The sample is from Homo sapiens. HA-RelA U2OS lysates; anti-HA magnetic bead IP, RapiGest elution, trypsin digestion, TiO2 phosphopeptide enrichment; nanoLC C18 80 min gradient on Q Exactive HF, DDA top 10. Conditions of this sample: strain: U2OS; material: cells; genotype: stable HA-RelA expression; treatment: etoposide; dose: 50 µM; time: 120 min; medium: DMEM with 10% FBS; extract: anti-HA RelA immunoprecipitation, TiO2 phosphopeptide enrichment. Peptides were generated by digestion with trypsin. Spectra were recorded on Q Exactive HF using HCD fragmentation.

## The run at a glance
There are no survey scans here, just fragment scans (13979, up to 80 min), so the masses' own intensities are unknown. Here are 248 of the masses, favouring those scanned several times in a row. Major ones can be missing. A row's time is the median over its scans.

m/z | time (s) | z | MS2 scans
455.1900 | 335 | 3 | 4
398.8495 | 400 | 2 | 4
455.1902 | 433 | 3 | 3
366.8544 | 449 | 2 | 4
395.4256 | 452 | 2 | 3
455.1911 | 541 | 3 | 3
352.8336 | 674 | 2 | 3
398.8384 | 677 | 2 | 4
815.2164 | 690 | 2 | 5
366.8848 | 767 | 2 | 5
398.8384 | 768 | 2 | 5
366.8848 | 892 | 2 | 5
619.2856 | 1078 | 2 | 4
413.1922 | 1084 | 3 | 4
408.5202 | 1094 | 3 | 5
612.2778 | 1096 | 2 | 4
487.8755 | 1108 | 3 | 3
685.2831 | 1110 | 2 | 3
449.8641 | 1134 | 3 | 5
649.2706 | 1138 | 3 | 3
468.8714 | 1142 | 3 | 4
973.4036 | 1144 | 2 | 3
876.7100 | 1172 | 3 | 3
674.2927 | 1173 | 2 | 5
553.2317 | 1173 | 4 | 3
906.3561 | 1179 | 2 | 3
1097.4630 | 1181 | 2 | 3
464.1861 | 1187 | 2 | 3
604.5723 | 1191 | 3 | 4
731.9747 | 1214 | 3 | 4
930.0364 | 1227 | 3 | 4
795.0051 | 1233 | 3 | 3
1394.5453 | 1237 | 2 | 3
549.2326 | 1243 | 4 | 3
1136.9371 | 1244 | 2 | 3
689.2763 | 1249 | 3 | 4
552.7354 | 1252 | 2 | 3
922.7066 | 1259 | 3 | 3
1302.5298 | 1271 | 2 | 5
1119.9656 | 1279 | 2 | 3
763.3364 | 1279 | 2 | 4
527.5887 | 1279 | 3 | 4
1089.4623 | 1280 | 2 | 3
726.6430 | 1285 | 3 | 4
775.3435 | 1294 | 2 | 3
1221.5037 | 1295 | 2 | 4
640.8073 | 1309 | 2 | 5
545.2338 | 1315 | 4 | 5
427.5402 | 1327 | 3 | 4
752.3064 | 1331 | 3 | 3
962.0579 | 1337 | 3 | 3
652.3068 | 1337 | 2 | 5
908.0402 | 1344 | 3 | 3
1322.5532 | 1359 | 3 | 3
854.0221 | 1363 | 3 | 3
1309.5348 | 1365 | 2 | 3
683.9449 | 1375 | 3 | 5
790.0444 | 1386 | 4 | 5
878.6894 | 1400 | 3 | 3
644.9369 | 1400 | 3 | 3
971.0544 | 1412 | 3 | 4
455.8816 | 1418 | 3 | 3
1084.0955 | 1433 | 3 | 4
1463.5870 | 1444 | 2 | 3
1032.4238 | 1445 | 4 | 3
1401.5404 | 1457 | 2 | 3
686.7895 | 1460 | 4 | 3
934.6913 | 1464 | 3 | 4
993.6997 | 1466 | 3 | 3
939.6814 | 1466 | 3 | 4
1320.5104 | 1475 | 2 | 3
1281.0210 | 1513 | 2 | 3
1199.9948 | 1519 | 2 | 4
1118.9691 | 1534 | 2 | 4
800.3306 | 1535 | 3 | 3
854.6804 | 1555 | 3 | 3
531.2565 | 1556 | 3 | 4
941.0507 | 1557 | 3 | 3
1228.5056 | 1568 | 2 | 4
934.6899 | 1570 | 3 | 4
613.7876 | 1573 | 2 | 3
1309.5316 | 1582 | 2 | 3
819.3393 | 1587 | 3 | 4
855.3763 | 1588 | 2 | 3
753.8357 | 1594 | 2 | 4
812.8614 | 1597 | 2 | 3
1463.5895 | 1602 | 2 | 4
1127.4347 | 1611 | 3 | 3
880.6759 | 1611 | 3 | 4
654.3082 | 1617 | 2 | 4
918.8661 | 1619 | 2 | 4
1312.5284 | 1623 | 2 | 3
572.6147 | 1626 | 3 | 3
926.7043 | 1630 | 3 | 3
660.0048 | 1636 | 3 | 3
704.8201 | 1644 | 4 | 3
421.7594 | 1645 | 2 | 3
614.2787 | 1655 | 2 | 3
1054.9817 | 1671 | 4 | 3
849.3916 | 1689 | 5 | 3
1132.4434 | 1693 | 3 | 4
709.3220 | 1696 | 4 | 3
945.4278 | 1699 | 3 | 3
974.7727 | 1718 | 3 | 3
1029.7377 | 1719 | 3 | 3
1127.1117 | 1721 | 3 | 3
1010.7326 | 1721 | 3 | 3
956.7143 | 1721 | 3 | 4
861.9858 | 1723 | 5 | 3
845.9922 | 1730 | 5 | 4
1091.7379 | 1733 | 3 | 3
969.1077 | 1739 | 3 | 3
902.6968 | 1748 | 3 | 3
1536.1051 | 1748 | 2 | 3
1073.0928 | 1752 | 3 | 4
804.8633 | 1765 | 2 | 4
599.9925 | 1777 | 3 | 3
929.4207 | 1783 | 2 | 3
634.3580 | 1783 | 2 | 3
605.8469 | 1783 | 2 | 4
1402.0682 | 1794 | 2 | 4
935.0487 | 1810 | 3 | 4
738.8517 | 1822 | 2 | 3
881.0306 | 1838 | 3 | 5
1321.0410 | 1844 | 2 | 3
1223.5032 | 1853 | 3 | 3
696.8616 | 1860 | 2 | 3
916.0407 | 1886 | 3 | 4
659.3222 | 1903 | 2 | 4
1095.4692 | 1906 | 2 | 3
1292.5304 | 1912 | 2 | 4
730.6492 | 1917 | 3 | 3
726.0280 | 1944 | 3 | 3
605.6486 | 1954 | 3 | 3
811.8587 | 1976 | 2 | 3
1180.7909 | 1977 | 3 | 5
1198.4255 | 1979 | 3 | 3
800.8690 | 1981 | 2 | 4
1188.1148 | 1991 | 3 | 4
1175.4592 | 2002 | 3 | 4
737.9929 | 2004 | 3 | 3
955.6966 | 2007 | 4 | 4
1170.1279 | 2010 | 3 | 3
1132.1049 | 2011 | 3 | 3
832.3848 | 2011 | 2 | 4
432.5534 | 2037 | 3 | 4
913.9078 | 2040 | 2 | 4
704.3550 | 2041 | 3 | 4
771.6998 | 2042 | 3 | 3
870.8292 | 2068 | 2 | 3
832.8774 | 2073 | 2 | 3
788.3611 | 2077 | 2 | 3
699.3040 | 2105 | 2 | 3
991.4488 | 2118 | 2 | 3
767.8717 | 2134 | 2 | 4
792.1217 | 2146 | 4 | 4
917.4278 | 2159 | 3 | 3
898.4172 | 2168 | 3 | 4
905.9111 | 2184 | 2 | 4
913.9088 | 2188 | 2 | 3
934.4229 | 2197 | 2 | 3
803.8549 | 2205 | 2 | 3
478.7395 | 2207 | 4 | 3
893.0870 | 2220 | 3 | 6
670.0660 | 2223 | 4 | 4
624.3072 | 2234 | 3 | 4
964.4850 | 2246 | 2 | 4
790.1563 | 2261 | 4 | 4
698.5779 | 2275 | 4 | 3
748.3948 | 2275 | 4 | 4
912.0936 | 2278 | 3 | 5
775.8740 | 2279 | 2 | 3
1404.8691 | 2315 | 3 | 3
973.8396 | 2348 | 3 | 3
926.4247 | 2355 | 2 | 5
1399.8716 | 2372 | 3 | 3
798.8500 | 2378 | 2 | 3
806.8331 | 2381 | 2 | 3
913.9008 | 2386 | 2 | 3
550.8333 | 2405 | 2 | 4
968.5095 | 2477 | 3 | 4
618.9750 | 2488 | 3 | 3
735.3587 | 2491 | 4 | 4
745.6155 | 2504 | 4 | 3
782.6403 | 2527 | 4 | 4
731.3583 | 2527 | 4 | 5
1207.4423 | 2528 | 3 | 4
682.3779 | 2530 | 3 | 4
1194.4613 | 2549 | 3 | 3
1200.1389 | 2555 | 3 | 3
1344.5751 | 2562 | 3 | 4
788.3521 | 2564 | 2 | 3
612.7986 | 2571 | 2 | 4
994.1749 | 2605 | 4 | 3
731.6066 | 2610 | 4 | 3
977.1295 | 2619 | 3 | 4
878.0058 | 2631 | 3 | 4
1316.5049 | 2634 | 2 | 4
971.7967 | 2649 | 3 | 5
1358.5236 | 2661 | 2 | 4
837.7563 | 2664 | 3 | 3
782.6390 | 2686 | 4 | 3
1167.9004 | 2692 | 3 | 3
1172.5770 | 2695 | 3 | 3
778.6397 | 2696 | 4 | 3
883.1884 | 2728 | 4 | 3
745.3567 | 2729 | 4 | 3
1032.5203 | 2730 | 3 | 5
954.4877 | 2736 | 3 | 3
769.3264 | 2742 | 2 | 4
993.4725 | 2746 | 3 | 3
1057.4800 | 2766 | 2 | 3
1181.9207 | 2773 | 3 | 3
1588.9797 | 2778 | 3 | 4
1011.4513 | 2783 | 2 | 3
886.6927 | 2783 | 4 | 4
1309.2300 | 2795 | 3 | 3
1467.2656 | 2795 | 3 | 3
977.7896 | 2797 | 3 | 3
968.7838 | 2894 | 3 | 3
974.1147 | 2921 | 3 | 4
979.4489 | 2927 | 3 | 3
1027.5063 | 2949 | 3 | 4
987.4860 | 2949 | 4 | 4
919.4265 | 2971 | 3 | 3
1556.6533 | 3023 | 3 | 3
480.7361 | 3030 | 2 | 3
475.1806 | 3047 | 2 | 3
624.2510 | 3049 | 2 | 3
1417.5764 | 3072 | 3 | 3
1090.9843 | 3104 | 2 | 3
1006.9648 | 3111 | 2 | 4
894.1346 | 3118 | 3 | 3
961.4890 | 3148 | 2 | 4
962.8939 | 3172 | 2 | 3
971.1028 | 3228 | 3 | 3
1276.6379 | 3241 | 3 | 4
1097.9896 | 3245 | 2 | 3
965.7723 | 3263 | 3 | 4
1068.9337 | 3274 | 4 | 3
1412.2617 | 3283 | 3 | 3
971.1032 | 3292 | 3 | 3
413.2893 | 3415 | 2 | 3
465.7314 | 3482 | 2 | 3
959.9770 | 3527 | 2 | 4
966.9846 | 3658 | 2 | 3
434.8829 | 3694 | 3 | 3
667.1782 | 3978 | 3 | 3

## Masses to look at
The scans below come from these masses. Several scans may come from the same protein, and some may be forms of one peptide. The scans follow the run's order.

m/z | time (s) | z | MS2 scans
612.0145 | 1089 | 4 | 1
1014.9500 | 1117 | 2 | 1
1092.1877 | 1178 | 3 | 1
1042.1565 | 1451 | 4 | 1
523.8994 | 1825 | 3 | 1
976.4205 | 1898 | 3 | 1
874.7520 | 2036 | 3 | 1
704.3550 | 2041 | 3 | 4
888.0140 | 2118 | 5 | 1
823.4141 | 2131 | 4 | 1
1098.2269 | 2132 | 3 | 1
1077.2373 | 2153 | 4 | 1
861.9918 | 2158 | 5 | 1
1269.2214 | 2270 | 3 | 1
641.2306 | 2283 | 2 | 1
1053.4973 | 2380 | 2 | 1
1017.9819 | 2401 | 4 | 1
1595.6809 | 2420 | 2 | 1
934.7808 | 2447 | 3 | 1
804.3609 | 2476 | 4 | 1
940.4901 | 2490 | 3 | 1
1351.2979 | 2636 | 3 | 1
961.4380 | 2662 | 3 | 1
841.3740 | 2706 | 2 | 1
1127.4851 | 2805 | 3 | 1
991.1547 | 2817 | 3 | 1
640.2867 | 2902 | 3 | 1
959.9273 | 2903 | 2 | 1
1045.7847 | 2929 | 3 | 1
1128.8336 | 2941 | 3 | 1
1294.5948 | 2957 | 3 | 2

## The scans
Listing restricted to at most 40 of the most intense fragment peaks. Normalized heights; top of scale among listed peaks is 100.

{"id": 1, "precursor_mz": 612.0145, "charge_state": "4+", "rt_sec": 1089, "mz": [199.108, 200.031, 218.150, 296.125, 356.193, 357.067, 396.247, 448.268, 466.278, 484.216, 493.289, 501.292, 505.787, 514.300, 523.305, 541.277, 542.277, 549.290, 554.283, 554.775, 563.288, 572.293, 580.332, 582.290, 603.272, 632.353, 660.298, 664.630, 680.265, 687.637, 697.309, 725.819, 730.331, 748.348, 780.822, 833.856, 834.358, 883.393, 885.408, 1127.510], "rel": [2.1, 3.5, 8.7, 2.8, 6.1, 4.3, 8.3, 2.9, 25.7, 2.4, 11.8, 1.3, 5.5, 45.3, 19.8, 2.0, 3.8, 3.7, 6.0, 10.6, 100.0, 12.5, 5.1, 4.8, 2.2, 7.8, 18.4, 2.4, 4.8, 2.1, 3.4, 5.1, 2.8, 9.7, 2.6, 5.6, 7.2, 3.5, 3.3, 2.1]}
Assignments: b2-NH3 = 199.108, y2 = 218.150, b4-H3PO4 = 356.193, y13 3+ = 484.216, b6-H3PO4 = 582.290, y18 3+ = 664.630, b6 = 680.265, y12 2+ = 697.309, y13 2+ = 725.819, y7 = 748.348, b14 2+ = 780.822, y15 2+ = 833.856, y15 2+ 13C = 834.358, y16 2+ = 883.393, y8 = 885.408, y10 = 1127.510
Proposed sequence: KSAS(ph)PEVSEGHENQHGQESEAK 0.80 / KS(ph)ASPEVSEGHENQHGQESEAK 0.10

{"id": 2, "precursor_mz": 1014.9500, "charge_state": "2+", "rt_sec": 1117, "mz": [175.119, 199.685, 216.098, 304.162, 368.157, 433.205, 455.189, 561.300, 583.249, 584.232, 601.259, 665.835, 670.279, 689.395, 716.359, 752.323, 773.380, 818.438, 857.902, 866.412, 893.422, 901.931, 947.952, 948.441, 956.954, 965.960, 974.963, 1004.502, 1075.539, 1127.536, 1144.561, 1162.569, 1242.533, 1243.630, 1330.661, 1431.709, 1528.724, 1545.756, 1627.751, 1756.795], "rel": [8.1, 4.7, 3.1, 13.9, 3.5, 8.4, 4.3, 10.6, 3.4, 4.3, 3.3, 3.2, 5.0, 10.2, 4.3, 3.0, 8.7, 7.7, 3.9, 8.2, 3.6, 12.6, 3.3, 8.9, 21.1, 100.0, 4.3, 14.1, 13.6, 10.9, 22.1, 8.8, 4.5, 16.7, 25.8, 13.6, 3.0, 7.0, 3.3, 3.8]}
Assignments: y1 = 175.119, int. NT = 216.098, y2 = 304.162, b5-H2O = 368.157, y3 = 433.205, y4 = 561.300, b7-H2O = 583.249, b7-NH3 = 584.232, b7 = 601.259, y12-H3PO4 2+ = 665.835, b8-H2O = 670.279, y5 = 689.395, y13-H3PO4 2+ = 716.359, y14-H3PO4 2+ = 773.380, y6 = 818.438, y16-H3PO4 2+ = 866.412, y17-H3PO4 2+ = 901.931, precursor-H3PO4 2+ = 965.960, y8 = 1004.502, y9 = 1075.539, y10-H3PO4 = 1144.561, y10 = 1242.533, y11-H3PO4 = 1243.630, y12-H3PO4 = 1330.661, y13-H3PO4 = 1431.709, y14-H3PO4 = 1545.756, b17-H3PO4 = 1627.751, b18-H3PO4 = 1756.795
Proposed sequence: GAAGENTSVS(ph)AGEEKKEER 0.75 / GAAGENTS(ph)VSAGEEKKEER 0.25

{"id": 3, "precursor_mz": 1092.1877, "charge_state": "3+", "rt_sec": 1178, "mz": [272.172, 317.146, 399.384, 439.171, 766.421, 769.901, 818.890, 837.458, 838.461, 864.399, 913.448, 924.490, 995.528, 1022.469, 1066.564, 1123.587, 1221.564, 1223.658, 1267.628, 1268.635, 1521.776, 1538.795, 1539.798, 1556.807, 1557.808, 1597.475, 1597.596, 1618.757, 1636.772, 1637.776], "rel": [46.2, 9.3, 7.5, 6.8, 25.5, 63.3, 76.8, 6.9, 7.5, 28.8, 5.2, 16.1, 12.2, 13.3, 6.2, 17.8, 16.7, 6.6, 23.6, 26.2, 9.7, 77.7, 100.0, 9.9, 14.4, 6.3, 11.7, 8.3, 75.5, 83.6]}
Assignments: y2 = 272.172, y3 = 439.171, y15-H3PO4 2+ = 769.901, b13 2+ = 818.890, y15-H3PO4 = 1538.795, y15-H3PO4 13C = 1539.798, b13-H2O = 1618.757, b13 = 1636.772, b13 13C = 1637.776
Proposed sequence: MSTRLLC(cam)WMALC(cam)LLGAELSEAEVAQS(ph)PR with an M+2 precursor 0.35

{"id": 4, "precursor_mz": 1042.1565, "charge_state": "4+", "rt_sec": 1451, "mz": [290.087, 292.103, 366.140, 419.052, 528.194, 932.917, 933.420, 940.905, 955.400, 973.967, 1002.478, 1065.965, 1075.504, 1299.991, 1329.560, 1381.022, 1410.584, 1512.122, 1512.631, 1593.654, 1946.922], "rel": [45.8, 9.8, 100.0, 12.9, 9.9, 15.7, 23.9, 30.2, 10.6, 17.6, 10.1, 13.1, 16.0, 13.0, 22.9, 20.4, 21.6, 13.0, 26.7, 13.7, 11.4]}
Assignments: none
Proposed sequence: unidentified

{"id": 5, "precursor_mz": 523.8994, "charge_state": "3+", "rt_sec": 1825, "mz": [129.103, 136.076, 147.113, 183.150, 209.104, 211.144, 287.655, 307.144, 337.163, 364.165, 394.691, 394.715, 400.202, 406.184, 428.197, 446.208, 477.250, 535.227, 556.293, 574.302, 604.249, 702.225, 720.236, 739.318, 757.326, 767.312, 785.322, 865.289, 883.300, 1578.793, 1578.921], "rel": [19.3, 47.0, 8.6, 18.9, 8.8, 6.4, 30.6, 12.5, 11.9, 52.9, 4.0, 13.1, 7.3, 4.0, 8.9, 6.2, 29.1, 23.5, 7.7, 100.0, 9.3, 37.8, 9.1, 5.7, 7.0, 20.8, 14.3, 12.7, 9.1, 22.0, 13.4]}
Assignments: y1-H2O = 129.103, immonium Y = 136.076, y1 = 147.113, int. LP-CO = 183.150, b2 = 209.104, int. LP = 211.144, y5 2+ = 287.655, y2 = 307.144, b3 = 337.163, y3 = 364.165, b4-H3PO4 = 406.184, int. PIGC(cam) = 428.197, y4 = 477.250, b5-H3PO4 = 535.227, y5 = 574.302, b6-H2O = 702.225, b6 = 720.236, b7-H3PO4 = 785.322, b7-H2O = 865.289, b7 = 883.300
Proposed sequence: AHQS(ph)ESYLPIGC(cam)K 0.98

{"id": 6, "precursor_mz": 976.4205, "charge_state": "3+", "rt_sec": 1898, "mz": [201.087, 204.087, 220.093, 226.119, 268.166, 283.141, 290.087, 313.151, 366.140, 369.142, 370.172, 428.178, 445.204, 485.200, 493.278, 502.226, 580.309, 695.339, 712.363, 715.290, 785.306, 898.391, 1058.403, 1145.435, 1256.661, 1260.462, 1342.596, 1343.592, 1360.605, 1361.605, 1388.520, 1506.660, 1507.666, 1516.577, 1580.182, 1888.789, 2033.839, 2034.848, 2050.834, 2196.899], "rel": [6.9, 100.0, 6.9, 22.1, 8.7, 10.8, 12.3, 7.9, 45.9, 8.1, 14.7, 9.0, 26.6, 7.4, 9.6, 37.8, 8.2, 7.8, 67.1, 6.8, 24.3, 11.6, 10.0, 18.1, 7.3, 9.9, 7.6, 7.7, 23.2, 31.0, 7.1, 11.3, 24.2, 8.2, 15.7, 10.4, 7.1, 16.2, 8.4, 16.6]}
Assignments: y2 = 220.093, int. PLG = 268.166, int. GPQ = 283.141, int. PQS = 313.151, int. GPQS = 370.172, y4-NH3 = 428.178, y4 = 445.204, y5-NH3 = 485.200, int. PLGPQ = 493.278, y5 = 502.226, int. PLGPQS = 580.309, y7-NH3 = 695.339, y7 = 712.363, b7 = 715.290
Proposed sequence: GAAEEEQQDSGSEPRGDEDDIPLGPQSN 0.60

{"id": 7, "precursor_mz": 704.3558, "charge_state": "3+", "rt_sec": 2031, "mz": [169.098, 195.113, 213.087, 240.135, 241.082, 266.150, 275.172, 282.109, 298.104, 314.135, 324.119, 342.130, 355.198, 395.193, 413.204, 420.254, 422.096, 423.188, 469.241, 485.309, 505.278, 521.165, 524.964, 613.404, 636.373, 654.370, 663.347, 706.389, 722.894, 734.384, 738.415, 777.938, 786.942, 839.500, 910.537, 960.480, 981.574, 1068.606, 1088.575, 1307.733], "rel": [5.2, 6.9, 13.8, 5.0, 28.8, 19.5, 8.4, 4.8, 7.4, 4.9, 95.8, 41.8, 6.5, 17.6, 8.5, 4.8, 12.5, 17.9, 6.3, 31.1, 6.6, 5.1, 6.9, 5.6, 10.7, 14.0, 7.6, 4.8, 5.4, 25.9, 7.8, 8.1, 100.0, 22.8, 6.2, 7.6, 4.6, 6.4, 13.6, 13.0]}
Assignments: int. PA = 169.098, int. PP = 195.113, int. APA = 240.135, b2-H3PO4 = 241.082, int. PPA = 266.150, y3 = 275.172, b3-H3PO4 = 342.130, int. PEK = 355.198, y8 2+ = 420.254, b3-H2O = 422.096, int. PAASAA = 469.241, y5 = 485.309, int. PPAPAA = 505.278, b4-H2O = 521.165, y6 = 613.404, int. PEKPLA = 636.373, y14 2+ = 654.370, y16 2+ = 738.415, y17-H2O 2+ = 777.938, y17 2+ = 786.942, y8 = 839.500, y9 = 910.537, y10 = 981.574, y11 = 1068.606, y14 = 1307.733
Proposed sequence: (ac)-S(ph)ETVPPAPAASAAPEKPLAGK 0.98

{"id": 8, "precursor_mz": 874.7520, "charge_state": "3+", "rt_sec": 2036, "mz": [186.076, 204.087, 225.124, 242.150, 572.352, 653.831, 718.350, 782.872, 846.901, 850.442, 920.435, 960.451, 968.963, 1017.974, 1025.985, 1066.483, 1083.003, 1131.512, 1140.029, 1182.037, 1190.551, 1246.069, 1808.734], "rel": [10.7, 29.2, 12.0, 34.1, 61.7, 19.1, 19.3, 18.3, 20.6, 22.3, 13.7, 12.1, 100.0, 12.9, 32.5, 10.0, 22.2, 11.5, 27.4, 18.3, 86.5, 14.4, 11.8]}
Assignments: b2-NH3 = 225.124, b2 = 242.150, y5 = 572.352, y11 2+ = 653.831, y12 2+ = 718.350, y13 2+ = 782.872, y14 2+ = 846.901, y7 = 850.442, y15 2+ = 920.435, y16-NH3 2+ = 960.451, y16 2+ = 968.963, y17 2+ = 1025.985, y18 2+ = 1083.003, y19-NH3 2+ = 1131.512, y19 2+ = 1140.029, y20-NH3 2+ = 1182.037, y20 2+ = 1190.551, y21-NH3 2+ = 1246.069
Proposed sequence: IQTNNNPFQEEQRGDYDLNAVR with an M+1 precursor 0.99

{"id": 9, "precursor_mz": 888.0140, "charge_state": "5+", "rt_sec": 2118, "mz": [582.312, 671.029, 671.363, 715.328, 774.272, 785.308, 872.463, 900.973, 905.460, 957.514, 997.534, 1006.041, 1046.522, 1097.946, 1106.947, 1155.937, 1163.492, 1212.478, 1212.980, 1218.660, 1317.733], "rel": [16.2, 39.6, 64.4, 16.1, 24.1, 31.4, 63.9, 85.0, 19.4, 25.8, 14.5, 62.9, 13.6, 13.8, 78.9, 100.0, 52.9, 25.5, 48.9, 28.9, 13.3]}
Assignments: y18 3+ = 671.029, y18 3+ 13C = 671.363, b7 = 715.328, y15 2+ = 872.463, y16 2+ = 900.973, y7 = 905.460, y17 2+ = 957.514, y18-NH3 2+ = 997.534, y18 2+ = 1006.041, b21-H3PO4 2+ = 1106.947, b21 2+ = 1155.937, b22-H3PO4 2+ = 1163.492, b22 2+ = 1212.478, b22 2+ 13C = 1212.980, y10 = 1218.660, y11 = 1317.733
Proposed sequence: KGAAEEEQQDS(ph)GSEPRGDEDDIPLGPQSNVSLLDQHQHLK with an M+2 precursor 0.30 / KGAAEEEQQDSGS(ph)EPRGDEDDIPLGPQSNVSLLDQHQHLK with an M+2 precursor 0.30

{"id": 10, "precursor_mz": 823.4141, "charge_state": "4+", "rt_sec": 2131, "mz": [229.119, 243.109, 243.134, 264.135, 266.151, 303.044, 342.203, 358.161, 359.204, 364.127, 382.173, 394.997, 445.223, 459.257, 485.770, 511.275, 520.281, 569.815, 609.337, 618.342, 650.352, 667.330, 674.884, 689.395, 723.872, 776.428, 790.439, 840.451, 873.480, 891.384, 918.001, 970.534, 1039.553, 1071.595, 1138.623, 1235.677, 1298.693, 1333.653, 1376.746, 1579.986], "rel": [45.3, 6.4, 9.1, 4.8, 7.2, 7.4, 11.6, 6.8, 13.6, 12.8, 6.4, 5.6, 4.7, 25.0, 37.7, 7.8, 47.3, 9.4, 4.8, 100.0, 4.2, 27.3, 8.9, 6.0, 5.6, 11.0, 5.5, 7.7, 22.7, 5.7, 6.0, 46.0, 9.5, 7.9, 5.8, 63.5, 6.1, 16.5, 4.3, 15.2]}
Assignments: b2 = 229.119, int. NQ = 243.109, int. IE = 243.134, b3 = 342.203, int. IED = 358.161, y3 = 359.204, int. PVS(ph) = 364.127, y12 3+ = 445.223, y9 2+ = 485.770, y10-H3PO4 2+ = 520.281, y11-H3PO4 2+ = 569.815, y12-H3PO4 2+ = 618.342, y12 2+ = 667.330, y13-H3PO4 2+ = 674.884, y6 = 689.395, y13 2+ = 723.872, y7 = 776.428, y8 = 873.480, y9 = 970.534, y10-H3PO4 = 1039.553, y11-H3PO4 = 1138.623, y12-H3PO4 = 1235.677, y12 = 1333.653
Proposed sequence: DLIEDSSVQKDGLNQTTIPVS(ph)PPSTTKPSR 0.90

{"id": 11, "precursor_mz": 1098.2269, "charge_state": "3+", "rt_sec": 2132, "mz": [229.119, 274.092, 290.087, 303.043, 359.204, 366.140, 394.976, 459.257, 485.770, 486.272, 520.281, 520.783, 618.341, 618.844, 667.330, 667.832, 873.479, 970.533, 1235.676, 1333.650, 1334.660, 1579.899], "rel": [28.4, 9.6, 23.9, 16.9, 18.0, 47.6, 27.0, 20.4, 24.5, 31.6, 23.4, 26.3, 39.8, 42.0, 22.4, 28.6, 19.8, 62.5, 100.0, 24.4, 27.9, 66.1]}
Assignments: b2 = 229.119, y3 = 359.204, y9 2+ = 485.770, y9 2+ 13C = 486.272, y10-H3PO4 2+ = 520.281, y10-H3PO4 2+ 13C = 520.783, y12-H3PO4 2+ = 618.341, y12-H3PO4 2+ 13C = 618.844, y12 2+ = 667.330, y12 2+ 13C = 667.832, y8 = 873.479, y9 = 970.533, y12-H3PO4 = 1235.676, y12 = 1333.650, y12 13C = 1334.660
Proposed sequence: DLIEDSSVQKDGLNQTTIPVS(ph)PPSTTKPSR with an M+2 precursor 0.55

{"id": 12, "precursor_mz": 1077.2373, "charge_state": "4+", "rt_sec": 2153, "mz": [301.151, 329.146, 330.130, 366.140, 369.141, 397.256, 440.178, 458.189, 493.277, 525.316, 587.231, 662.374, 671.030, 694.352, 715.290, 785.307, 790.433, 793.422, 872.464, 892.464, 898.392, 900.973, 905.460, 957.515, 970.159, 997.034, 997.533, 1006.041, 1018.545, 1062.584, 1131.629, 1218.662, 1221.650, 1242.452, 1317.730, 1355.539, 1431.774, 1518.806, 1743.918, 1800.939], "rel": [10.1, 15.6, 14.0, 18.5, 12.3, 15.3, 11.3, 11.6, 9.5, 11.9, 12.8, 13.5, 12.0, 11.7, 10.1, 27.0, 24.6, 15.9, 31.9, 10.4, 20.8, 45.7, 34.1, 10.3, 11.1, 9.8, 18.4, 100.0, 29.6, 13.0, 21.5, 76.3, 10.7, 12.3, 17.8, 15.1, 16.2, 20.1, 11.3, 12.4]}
Assignments: a4 = 301.151, b4 = 329.146, int. AEE = 330.130, y3 = 397.256, b5-H2O = 440.178, b5 = 458.189, int. PLGPQ = 493.277, y4 = 525.316, b6 = 587.231, y5 = 662.374, y18 3+ = 671.030, b7 = 715.290, y6 = 790.433, y15 2+ = 872.464, y16-NH3 2+ = 892.464, y16 2+ = 900.973, y7 = 905.460, y17 2+ = 957.515, y26 3+ = 970.159, y18-H2O 2+ = 997.034, y18-NH3 2+ = 997.533, y18 2+ = 1006.041, y8 = 1018.545, y19 2+ = 1062.584, y9 = 1131.629, y10 = 1218.662, y11 = 1317.730, y12 = 1431.774, y13 = 1518.806, y15 = 1743.918, y16 = 1800.939
Proposed sequence: GAAEEEQQDS(ph)GSEPRGDEDDIPLGPQSNVSLLDQHQHLK 0.50 / GAAEEEQQDSGS(ph)EPRGDEDDIPLGPQSNVSLLDQHQHLK 0.50

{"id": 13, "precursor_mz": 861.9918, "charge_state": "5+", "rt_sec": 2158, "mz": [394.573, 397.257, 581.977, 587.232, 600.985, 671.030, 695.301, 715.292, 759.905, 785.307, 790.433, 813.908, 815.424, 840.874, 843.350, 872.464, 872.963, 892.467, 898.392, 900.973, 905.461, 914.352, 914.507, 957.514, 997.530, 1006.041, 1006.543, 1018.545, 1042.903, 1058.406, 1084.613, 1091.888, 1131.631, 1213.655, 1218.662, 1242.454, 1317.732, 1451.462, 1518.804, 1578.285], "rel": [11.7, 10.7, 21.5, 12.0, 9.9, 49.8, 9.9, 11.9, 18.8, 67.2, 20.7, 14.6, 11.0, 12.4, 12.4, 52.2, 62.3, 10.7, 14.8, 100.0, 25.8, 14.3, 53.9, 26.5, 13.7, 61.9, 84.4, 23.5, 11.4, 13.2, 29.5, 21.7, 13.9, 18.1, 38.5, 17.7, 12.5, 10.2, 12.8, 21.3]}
Assignments: y3 = 397.257, y15 3+ = 581.977, b6 = 587.232, y16 3+ = 600.985, y18 3+ = 671.030, b7 = 715.292, y13 2+ = 759.905, y6 = 790.433, y14-NH3 2+ = 815.424, b8 = 843.350, y15 2+ = 872.464, y15 2+ 13C = 872.963, y16-NH3 2+ = 892.467, y16 2+ = 900.973, y7 = 905.461, y17 2+ = 957.514, y18-NH3 2+ = 997.530, y18 2+ = 1006.041, y18 2+ 13C = 1006.543, y8 = 1018.545, b20-H3PO4 2+ = 1042.903, b20 2+ = 1091.888, y9 = 1131.631, y10 = 1218.662, y11 = 1317.732, y13 = 1518.804
Proposed sequence: GAAEEEQQDSGS(ph)EPRGDEDDIPLGPQSNVSLLDQHQHLK 0.50 / GAAEEEQQDS(ph)GSEPRGDEDDIPLGPQSNVSLLDQHQHLK 0.40

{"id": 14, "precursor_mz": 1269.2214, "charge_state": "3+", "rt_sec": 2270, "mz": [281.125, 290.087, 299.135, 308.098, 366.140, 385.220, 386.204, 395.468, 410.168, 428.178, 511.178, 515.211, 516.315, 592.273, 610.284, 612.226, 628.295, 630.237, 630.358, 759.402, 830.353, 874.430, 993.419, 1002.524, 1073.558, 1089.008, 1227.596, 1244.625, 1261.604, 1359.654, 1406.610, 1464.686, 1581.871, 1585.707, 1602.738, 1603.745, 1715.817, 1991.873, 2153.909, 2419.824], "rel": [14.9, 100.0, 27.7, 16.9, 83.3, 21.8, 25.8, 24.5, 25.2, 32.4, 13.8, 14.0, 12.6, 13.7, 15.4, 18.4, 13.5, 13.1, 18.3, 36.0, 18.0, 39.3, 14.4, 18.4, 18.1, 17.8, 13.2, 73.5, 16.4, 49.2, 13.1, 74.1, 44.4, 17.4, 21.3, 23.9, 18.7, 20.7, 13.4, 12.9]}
Assignments: int. PNS-H2O = 281.125, int. PNS = 299.135, y3-H2O = 385.220, y3-NH3 = 386.204, int. PNSE = 428.178, int. PNSES = 515.211, y4 = 516.315, b6-H2O = 612.226, int. PNSESL = 628.295, b6 = 630.237, y5 = 630.358, y6 = 759.402, b8 = 830.353, y7 = 874.430, b9 = 993.419, y8 = 1002.524, y9 = 1073.558, y19 2+ = 1089.008, y11-NH3 = 1227.596, y11 = 1244.625, y12 = 1359.654, y24 2+ = 1406.610, y14-NH3 = 1585.707, y14 = 1602.738, y14 13C = 1603.745, y15 = 1715.817
Proposed sequence: SDPNSESLYFEDEDGFQELNEN(deam)GNAKDENIQQK with an M+1 precursor 0.90

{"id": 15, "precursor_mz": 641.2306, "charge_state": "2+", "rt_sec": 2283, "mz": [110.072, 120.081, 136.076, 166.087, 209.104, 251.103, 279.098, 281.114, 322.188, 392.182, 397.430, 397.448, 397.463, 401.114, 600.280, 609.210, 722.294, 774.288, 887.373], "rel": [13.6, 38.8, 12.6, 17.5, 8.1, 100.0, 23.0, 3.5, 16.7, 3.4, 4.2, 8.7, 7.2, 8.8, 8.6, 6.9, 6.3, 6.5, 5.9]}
Assignments: immonium H = 110.072, immonium F = 120.081, immonium Y = 136.076, y1 = 166.087, int. AH = 209.104, a2 = 251.103, b2 = 279.098, y2 = 281.114, int. LAH = 322.188, b3 = 392.182, y6-H2O 2+ = 401.114, b5 = 600.280
Proposed sequence: DYLAHSS(ph)M(ox)DF 0.55 / DYLAHS(ph)SM(ox)DF 0.45

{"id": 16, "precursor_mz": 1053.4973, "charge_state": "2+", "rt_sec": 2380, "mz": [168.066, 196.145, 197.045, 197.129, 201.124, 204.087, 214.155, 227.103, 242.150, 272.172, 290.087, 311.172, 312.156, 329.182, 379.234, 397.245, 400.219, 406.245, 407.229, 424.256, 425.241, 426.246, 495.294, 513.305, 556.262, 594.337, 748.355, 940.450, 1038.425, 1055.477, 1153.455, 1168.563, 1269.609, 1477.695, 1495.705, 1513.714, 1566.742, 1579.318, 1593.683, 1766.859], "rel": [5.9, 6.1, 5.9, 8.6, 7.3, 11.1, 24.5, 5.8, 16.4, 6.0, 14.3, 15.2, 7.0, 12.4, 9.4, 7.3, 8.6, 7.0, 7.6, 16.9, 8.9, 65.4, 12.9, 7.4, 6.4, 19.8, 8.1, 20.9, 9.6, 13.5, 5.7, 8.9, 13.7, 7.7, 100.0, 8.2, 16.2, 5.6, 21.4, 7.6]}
Assignments: int. IS = 201.124, a2 = 214.155, int. PE = 227.103, b2 = 242.150, y2 = 272.172, b3-H2O = 311.172, b3-NH3 = 312.156, b3 = 329.182, b4-H2O = 424.256, b4-NH3 = 425.241, y4 = 426.246, b5-H2O = 495.294, b5 = 513.305, int. PETLD = 556.262, y6-H3PO4 = 594.337, y15-H3PO4 2+ = 748.355, y10-H3PO4 = 940.450, y10 = 1038.425, y11-H3PO4 = 1055.477, y11 = 1153.455, y12-H3PO4 = 1168.563, y13-H3PO4 = 1269.609, y16-H3PO4 = 1566.742, y15 = 1593.683, y18-H3PO4 = 1766.859
Proposed sequence: QISLAPETLDSSGDVS(ph)PGPR 0.98

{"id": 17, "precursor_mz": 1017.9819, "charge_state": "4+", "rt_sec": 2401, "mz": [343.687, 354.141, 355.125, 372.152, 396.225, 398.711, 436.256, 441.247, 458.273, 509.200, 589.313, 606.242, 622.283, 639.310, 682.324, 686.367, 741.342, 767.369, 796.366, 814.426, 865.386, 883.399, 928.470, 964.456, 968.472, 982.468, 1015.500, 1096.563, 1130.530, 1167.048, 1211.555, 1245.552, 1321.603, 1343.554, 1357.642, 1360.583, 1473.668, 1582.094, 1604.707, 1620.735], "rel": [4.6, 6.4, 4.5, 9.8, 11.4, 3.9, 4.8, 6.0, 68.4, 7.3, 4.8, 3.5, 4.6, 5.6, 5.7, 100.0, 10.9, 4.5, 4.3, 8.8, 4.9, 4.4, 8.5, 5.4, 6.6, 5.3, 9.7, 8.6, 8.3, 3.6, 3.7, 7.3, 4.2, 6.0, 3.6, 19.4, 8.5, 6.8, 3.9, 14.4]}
Assignments: y6 2+ = 343.687, b3-H2O = 354.141, b3-NH3 = 355.125, b3 = 372.152, int. PGLQ = 396.225, y7-H2O 2+ = 398.711, int. PPLQ = 436.256, y4-NH3 = 441.247, y4 = 458.273, b5-NH3 = 509.200, y5 = 589.313, b6-NH3 = 622.283, b6 = 639.310, int. PPLQMD = 682.324, y6 = 686.367, b7 = 767.369, y7 = 814.426, y8 = 928.470, y9 = 1015.500, y10 = 1130.530, b21-NH3 2+ = 1167.048, b11 = 1211.555, y11 = 1245.552, b12-H2O = 1321.603, y12-NH3 = 1343.554, y12 = 1360.583, y13 = 1473.668, y14 = 1620.735
Proposed sequence: QNEPGLQTEDVQKPPLQMDNSVFLDDDSNQPMPVSR 0.90

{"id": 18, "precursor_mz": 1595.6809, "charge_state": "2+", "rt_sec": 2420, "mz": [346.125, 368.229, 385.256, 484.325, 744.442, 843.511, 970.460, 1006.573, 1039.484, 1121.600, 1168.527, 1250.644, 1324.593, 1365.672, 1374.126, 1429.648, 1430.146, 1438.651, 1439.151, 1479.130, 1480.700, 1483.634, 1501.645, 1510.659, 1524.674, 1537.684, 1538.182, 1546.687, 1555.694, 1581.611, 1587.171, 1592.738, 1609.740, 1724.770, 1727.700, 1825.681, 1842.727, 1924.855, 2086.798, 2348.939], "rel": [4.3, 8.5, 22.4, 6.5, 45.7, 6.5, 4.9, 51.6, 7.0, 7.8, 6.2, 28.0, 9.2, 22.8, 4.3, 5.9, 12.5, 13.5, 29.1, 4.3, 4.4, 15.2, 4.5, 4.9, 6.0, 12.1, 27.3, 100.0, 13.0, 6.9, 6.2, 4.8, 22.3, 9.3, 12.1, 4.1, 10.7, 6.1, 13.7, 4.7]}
Assignments: b3 = 346.125, y3-NH3 = 368.229, y3 = 385.256, y4 = 484.325, y6 = 744.442, y7 = 843.511, b10 = 970.460, y8 = 1006.573, b11-H3PO4 = 1039.484, y9 = 1121.600, b12-H3PO4 = 1168.527, y10 = 1250.644, y24-H3PO4 2+ = 1324.593, y11 = 1365.672, y25-H3PO4 2+ = 1374.126, y26-H3PO4 2+ = 1438.651, y26-H3PO4 2+ 13C = 1439.151, y26-NH3 2+ = 1479.130, y12 = 1480.700, b15-H3PO4 = 1483.634, precursor-H3PO4 2+ = 1546.687, b15 = 1581.611, precursor-NH3 2+ = 1587.171, y13 = 1609.740, y14 = 1724.770, b17-H3PO4 = 1727.700, b17 = 1825.681, b18-H3PO4 = 1842.727, y16 = 1924.855, b20-H3PO4 = 2086.798, b22-H3PO4 = 2348.939
Proposed sequence: TDEVPAGGSRS(ph)EAEDEDDEDYVPYVPLR 0.90 / TDEVPAGGS(ph)RSEAEDEDDEDYVPYVPLR 0.05

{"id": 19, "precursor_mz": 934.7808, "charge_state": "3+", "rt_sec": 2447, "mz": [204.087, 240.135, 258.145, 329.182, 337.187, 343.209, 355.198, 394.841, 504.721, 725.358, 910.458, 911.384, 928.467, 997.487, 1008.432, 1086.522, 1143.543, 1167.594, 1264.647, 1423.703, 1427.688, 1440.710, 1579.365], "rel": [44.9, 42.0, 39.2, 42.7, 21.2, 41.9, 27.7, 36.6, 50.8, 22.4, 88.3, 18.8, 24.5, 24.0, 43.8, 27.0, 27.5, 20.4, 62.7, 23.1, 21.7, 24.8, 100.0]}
Assignments: b3-H2O = 240.135, b3 = 258.145, b4 = 329.182, y3 = 343.209, int. GPSL = 355.198, y9 2+ = 504.721, y9-H3PO4 = 910.458, y8 = 911.384, y9 = 1008.432, b11 = 1086.522, b12 = 1143.543, y12-H3PO4 = 1167.594, y13-H3PO4 = 1264.647, b15 = 1440.710
Proposed sequence: ASVAVSSFEHAGPSLPGLSPGAC(cam)S(ph)LPAR 0.90

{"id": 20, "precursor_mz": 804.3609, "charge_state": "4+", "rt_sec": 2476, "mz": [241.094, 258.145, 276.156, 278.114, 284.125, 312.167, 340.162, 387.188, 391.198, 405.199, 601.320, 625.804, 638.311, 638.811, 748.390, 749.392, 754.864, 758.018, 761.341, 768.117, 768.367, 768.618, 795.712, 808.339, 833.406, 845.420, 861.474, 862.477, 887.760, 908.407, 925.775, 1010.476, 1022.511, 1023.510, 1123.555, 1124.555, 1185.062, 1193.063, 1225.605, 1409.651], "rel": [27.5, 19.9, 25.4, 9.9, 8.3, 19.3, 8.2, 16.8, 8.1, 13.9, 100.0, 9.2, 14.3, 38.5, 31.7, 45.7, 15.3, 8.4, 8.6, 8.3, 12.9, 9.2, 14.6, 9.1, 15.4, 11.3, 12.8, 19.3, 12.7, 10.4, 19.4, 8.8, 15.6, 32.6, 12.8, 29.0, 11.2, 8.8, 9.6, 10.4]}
Assignments: b3-H3PO4 = 241.094, y2-H2O = 258.145, y2 = 276.156, b4-H3PO4 = 340.162, y19 3+ = 758.018, y20 3+ = 795.712, y21 3+ = 833.406, y8 = 845.420, y22 3+ = 887.760, y20 2+ = 1193.063
Proposed sequence: NS(ph)GVN(deam)YLILDDDDRERPWEPAAAQMEK with an M+1 precursor 0.70 / NS(ph)GVNYLILDDDDRERPWEPAAAQMEK with an M+2 precursor 0.15

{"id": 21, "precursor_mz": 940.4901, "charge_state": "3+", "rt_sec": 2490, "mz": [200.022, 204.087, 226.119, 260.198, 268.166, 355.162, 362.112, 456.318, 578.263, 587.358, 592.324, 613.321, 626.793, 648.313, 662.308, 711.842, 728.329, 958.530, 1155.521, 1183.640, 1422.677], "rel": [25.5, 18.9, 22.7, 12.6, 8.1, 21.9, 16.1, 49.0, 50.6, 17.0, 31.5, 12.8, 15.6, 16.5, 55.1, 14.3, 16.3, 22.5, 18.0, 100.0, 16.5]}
Assignments: int. PQ = 226.119, y2 = 260.198, int. PAV = 268.166, int. EPQ = 355.162, int. PPS(ph) = 362.112, y4 = 456.318, y5 = 587.358, y10 2+ = 592.324, int. PQELEM = 728.329, y8 = 958.530, y10 = 1183.640
Proposed sequence: LTPPS(ph)PVRSEPQPAVPQELEMPVLK 0.30 / LT(ph)PPSPVRSEPQPAVPQELEMPVLK 0.15 / LTPPSPVRS(ph)EPQPAVPQELEMPVLK 0.10

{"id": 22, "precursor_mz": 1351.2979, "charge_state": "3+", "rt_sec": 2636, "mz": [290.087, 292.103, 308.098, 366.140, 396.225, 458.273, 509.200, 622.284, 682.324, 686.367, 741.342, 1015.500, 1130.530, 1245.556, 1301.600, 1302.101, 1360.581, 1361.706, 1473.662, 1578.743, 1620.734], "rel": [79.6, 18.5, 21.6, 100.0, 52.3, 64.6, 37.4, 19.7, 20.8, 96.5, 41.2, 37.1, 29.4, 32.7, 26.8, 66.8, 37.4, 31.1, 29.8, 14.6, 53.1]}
Against scan 17, the neutral mass is about 17.03 Da lighter. Recurring here: that scan's y4, y6, y9, y10, y11, y12, y13 and y14. Moved by the same mass: scan 17's b6 to 622.284.
Assignments: int. PGLQ = 396.225, y4 = 458.273, b5 = 509.200, b6 = 622.284, int. PPLQMD = 682.324, y6 = 686.367, y9 = 1015.500, y10 = 1130.530, y11 = 1245.556, y23 2+ = 1301.600, y23 2+ 13C = 1302.101, y12 = 1360.581, y13 = 1473.662, y14 = 1620.734
Proposed sequence: (pyro)-QNEPGLQTEDVQKPPLQMDNSVFLDDDSNQPMPVSR 0.90

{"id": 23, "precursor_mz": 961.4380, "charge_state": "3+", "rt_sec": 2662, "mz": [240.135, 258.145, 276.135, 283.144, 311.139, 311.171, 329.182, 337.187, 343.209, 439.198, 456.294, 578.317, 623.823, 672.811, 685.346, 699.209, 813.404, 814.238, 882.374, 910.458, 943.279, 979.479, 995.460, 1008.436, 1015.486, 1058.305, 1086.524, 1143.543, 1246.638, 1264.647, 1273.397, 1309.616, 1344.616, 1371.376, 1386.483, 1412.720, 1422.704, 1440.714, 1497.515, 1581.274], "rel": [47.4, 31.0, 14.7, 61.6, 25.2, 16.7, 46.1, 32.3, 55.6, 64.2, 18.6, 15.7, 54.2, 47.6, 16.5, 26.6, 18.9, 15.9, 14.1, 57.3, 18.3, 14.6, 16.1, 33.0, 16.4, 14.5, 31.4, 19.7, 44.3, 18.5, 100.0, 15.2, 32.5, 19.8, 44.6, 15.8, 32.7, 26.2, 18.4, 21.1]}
Relative to scan 19, this peptide measures about 79.97 Da heavier. Shared peaks include that scan's b3, b4, b11, b12, b15, y3 and y9.
Assignments: b3-H2O = 240.135, b3 = 258.145, b4-H2O = 311.171, b4 = 329.182, y3 = 343.209, y4 = 456.294, y13-H3PO4 2+ = 672.811, y6-H3PO4 = 685.346, y8-H3PO4 = 813.404, y9-H3PO4 = 910.458, y9 = 1008.436, b10 = 1015.486, b11 = 1086.524, b12 = 1143.543, b14-H2O = 1309.616, y13-H3PO4 = 1344.616, a15 = 1412.720, b15-H2O = 1422.704, b15 = 1440.714
Proposed sequence: ASVAVSSFEHAGPSLPGLS(ph)PGAC(cam)S(ph)LPAR 0.90

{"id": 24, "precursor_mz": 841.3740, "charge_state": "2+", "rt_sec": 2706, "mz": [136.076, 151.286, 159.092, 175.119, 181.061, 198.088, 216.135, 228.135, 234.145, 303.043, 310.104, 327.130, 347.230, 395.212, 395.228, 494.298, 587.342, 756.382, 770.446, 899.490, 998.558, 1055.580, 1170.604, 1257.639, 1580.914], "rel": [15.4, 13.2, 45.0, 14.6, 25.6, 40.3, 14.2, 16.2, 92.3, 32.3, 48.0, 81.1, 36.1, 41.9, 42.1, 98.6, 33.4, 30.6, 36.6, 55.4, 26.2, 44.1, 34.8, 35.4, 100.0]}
Assignments: immonium Y = 136.076, b2-H3PO4 = 198.088, y2-H2O = 216.135, y2 = 234.145, b3-H3PO4 = 327.130, y3 = 347.230, y4 = 494.298, y6 = 770.446, y7 = 899.490, y8 = 998.558, y9 = 1055.580, y10 = 1170.604, y11 = 1257.639
Proposed sequence: S(ph)QESDGVEYIFISK 0.99

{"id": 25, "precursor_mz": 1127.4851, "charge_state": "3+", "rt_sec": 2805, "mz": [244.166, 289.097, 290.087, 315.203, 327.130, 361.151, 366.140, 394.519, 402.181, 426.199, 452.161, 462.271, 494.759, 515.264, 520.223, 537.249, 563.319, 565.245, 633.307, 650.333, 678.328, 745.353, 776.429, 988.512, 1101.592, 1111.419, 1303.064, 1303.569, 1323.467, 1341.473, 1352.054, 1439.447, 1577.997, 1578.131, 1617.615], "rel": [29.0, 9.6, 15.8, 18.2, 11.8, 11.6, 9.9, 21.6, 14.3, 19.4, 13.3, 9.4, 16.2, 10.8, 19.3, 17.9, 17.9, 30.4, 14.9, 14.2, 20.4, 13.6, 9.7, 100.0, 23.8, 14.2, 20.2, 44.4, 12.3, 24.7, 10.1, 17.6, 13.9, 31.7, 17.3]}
Assignments: y2 = 244.166, int. GC(cam)A = 289.097, y3 = 315.203, int. PDN = 327.130, int. GC(cam)AL = 402.181, int. PDNV = 426.199, int. YGC(cam)A = 452.161, y4 = 462.271, y9 2+ = 494.759, a5 = 537.249, y5 = 563.319, b5 = 565.245, a6 = 650.333, b6 = 678.328, y7 = 776.429, y9 = 988.512, y10 = 1101.592, y25-H3PO4 2+ = 1303.064, y25-H3PO4 2+ 13C = 1303.569, y25 2+ = 1352.054
Proposed sequence: IYGC(cam)ALPPGSS(ph)EGSEGEDDDYLPDNVTFAPK 0.30 / IYGC(cam)ALPPGS(ph)SEGSEGEDDDYLPDNVTFAPK 0.30 / IYGC(cam)ALPPGSSEGS(ph)EGEDDDYLPDNVTFAPK 0.30

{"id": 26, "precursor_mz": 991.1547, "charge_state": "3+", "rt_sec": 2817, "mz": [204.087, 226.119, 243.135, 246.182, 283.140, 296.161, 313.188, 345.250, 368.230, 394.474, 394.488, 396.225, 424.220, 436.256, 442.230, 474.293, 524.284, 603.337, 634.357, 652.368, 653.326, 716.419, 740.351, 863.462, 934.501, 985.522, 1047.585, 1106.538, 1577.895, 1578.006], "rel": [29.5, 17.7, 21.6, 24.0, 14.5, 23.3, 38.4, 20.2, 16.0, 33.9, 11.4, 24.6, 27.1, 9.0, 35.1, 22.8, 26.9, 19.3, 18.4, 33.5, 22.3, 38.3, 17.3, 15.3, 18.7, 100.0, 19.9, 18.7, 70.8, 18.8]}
Assignments: int. PQ = 226.119, int. LE = 243.135, y2 = 246.182, int. PQG = 283.140, b3-NH3 = 296.161, b3 = 313.188, y3 = 345.250, int. LPQG = 396.225, b4-H2O = 424.220, int. PLPQ = 436.256, b4 = 442.230, y4 = 474.293, int. PQGIQ = 524.284, y5 = 603.337, b6-H2O = 634.357, b6 = 652.368, int. PQGIQE = 653.326, y6 = 716.419, b9 = 934.501, y9 = 985.522, b10 = 1047.585
Proposed sequence: QALEPLPQGIQESLNNSS(ph)PGDLEEVVK 0.65 / QALEPLPQGIQESLNNS(ph)SPGDLEEVVK 0.15 / QALEPLPQGIQES(ph)LNNSSPGDLEEVVK 0.05

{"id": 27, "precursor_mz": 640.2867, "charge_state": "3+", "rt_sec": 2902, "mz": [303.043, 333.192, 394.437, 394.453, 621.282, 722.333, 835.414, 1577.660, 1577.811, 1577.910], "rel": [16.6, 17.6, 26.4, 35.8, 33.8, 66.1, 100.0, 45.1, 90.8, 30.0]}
Assignments: y2 = 333.192, y4 = 621.282, y5 = 722.333, y6 = 835.414
Proposed sequence: DSLSS(ph)PGNFVLTC(cam)QWK 0.60 / DSLS(ph)SPGNFVLTC(cam)QWK 0.15 / DS(ph)LSSPGNFVLTC(cam)QWK 0.10

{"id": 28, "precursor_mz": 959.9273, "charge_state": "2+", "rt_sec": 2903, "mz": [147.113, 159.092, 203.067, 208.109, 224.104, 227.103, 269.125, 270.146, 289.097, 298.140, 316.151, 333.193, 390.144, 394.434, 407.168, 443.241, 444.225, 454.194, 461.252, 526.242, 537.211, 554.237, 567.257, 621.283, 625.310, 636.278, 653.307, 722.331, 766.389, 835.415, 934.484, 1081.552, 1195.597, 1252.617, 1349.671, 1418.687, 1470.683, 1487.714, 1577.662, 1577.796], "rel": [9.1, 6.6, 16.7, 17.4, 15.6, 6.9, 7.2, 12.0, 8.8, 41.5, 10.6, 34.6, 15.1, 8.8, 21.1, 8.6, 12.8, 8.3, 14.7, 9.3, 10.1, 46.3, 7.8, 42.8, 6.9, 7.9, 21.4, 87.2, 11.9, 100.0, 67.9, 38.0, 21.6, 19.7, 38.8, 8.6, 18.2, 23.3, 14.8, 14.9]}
Assignments: y1 = 147.113, immonium W = 159.092, b2 = 203.067, int. PGN = 269.125, int. C(cam)Q = 289.097, b3-H2O = 298.140, b3 = 316.151, y2 = 333.193, int. TC(cam)Q = 390.144, y3-H2O = 443.241, y3-NH3 = 444.225, y3 = 461.252, y4 = 621.283, y5 = 722.331, y6 = 835.415, y7 = 934.484, y8 = 1081.552, y9 = 1195.597, y10 = 1252.617, y11 = 1349.671, y12-H3PO4 = 1418.687
Proposed sequence: DSLSS(ph)PGNFVLTC(cam)QWK 0.75 / DSLS(ph)SPGNFVLTC(cam)QWK 0.20

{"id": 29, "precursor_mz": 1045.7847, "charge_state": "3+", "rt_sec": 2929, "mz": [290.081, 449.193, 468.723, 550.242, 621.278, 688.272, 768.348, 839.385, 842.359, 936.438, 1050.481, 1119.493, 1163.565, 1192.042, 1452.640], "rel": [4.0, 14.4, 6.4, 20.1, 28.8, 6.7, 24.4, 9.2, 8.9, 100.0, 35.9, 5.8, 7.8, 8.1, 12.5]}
Assignments: int. C(cam)E = 290.081, y4 = 449.193, y9 2+ = 468.723, y5 = 550.242, y6 = 621.278, b7-H2O = 688.272, y7 = 768.348, y8 = 839.385, y9 = 936.438, y10 = 1050.481, b10 = 1119.493, y11 = 1163.565, y13 = 1452.640
Proposed sequence: VPSS(ph)PSAWLNSEANYC(cam)ELNPAFATGC(cam)GR 0.65 / VPS(ph)SPSAWLNSEANYC(cam)ELNPAFATGC(cam)GR 0.15 / VPSSPS(ph)AWLNSEANYC(cam)ELNPAFATGC(cam)GR 0.05

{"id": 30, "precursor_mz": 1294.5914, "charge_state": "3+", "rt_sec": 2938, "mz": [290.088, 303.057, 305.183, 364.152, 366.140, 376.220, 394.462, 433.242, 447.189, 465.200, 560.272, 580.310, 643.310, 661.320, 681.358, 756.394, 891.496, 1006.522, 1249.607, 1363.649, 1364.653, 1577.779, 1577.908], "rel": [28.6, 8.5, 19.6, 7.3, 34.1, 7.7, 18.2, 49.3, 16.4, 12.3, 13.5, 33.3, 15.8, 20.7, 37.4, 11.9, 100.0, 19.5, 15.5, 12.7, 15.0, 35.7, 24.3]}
Assignments: y3 = 305.183, b3 = 364.152, y4 = 376.220, y5 = 433.242, b4-H2O = 447.189, b4 = 465.200, b5-H2O = 560.272, y6 = 580.310, b6-H2O = 661.320, y7 = 681.358, y9 = 891.496, y10 = 1006.522, y12 = 1249.607, y13 = 1363.649, y13 13C = 1364.653
Proposed sequence: TDFTLTIDPVEADDAATYYC(cam)QQNNEDPLTFGAGTK 0.90

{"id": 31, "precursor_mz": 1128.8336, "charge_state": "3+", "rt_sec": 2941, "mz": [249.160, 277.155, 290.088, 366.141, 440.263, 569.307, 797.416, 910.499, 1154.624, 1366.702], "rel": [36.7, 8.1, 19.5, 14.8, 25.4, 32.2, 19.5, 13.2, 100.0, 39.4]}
Assignments: a2 = 249.160, b2 = 277.155, y4 = 440.263, y5 = 569.307, y7 = 797.416, y8 = 910.499, y10 = 1154.624, y12 = 1366.702
Proposed sequence: YLGDAFGS(ph)PQTDHGFETDPDPFLLDEPAPR 0.50 / YLGDAFGSPQT(ph)DHGFETDPDPFLLDEPAPR 0.05 / YLGDAFGSPQTDHGFET(ph)DPDPFLLDEPAPR 0.05

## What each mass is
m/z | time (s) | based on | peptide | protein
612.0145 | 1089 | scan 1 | KSAS(ph)PEVSEGHENQHGQESEAK (site uncertain) | RNASEH1
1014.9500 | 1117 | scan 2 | GAAGENTSVS(ph)AGEEKKEER (site uncertain) | TSPYL5
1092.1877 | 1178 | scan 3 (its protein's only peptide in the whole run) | MSTRLLC(cam)WMALC(cam)LLGAELSEAEVAQS(ph)PR with an M+2 precursor (only a guess) | TRBV11-1, if the peptide is right (rests on one peptide)
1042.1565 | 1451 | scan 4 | unlabelled | -
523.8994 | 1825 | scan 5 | AHQS(ph)ESYLPIGC(cam)K | BCAR3
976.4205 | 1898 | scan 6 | GAAEEEQQDSGSEPRGDEDDIPLGPQSN (uncertain) | DDX41, if the peptide is right
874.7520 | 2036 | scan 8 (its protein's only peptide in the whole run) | IQTNNNPFQEEQRGDYDLNAVR with an M+1 precursor | RELA (rests on one peptide)
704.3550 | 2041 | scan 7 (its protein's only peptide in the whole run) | (ac)-S(ph)ETVPPAPAASAAPEKPLAGK | H1-1 (rests on one peptide)
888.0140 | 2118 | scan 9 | KGAAEEEQQDS(ph)GSEPRGDEDDIPLGPQSNVSLLDQHQHLK with an M+2 precursor (only a guess) | DDX41, if the peptide is right
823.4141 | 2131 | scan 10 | DLIEDSSVQKDGLNQTTIPVS(ph)PPSTTKPSR | LARP4
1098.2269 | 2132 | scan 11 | DLIEDSSVQKDGLNQTTIPVS(ph)PPSTTKPSR with an M+2 precursor (uncertain) | LARP4, if the peptide is right
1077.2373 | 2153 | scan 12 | GAAEEEQQDS(ph)GSEPRGDEDDIPLGPQSNVSLLDQHQHLK (site uncertain) | DDX41
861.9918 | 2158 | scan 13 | GAAEEEQQDSGS(ph)EPRGDEDDIPLGPQSNVSLLDQHQHLK (site uncertain) | DDX41
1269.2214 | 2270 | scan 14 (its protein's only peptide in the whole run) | SDPNSESLYFEDEDGFQELNEN(deam)GNAKDENIQQK with an M+1 precursor | SECISBP2L (rests on one peptide)
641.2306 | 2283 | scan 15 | DYLAHSS(ph)M(ox)DF (site uncertain) | DDX41
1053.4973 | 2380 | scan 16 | QISLAPETLDSSGDVS(ph)PGPR | ARHGEF40
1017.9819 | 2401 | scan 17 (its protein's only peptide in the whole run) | QNEPGLQTEDVQKPPLQMDNSVFLDDDSNQPMPVSR | C1orf174 (rests on one peptide)
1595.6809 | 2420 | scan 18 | TDEVPAGGSRS(ph)EAEDEDDEDYVPYVPLR (site uncertain) | DDX41
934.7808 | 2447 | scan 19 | ASVAVSSFEHAGPSLPGLSPGAC(cam)S(ph)LPAR | ARHGEF40
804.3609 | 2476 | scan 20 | NS(ph)GVN(deam)YLILDDDDRERPWEPAAAQMEK with an M+1 precursor (uncertain) | BCAR3, if the peptide is right
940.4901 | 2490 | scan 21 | LTPPS(ph)PVRSEPQPAVPQELEMPVLK (only a guess) | PPP1R35, if the peptide is right
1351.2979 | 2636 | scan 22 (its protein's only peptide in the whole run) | (pyro)-QNEPGLQTEDVQKPPLQMDNSVFLDDDSNQPMPVSR | C1orf174 (rests on one peptide)
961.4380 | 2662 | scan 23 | ASVAVSSFEHAGPSLPGLS(ph)PGAC(cam)S(ph)LPAR | ARHGEF40
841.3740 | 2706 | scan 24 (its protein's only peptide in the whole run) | S(ph)QESDGVEYIFISK | MPP7 (rests on one peptide)
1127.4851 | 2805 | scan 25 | IYGC(cam)ALPPGSS(ph)EGSEGEDDDYLPDNVTFAPK (site uncertain) | GPATCH1
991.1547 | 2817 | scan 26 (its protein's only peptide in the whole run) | QALEPLPQGIQESLNNSS(ph)PGDLEEVVK (site uncertain) | YY1AP1 (rests on one peptide)
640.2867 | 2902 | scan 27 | DSLSS(ph)PGNFVLTC(cam)QWK (site uncertain) | BCAR3
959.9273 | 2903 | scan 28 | DSLSS(ph)PGNFVLTC(cam)QWK (site uncertain) | BCAR3
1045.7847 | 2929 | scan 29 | VPSS(ph)PSAWLNSEANYC(cam)ELNPAFATGC(cam)GR (site uncertain) | BCAR3
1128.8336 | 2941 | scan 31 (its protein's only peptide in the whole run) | YLGDAFGS(ph)PQTDHGFETDPDPFLLDEPAPR (only a guess) | ZNF395, if the peptide is right (rests on one peptide)
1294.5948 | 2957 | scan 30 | TDFTLTIDPVEADDAATYYC(cam)QQNNEDPLTFGAGTK | -

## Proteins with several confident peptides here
- Scans 5, 27, 28 and 29: 3 peptides of Breast cancer anti-estrogen resistance protein 3 (BCAR3, O75815). These scans cover residues 178-193, 335-347 and 415-442 of its 825 residues. Scan 20 may belong here too.
- Scans 12, 13, 15 and 18: 3 peptides of Probable ATP-dependent RNA helicase DDX41 (DDX41, Q9UJV9). These scans cover residues 13-40, 57-95 and 613-622 of its 622 residues. Scans 6 and 9 may belong here too.
- Scans 16, 19 and 23: 2 peptides of Rho guanine nucleotide exchange factor 40 (ARHGEF40, Q8TER5). These scans cover residues 1420-1447 and 1459-1478 of its 1519 residues.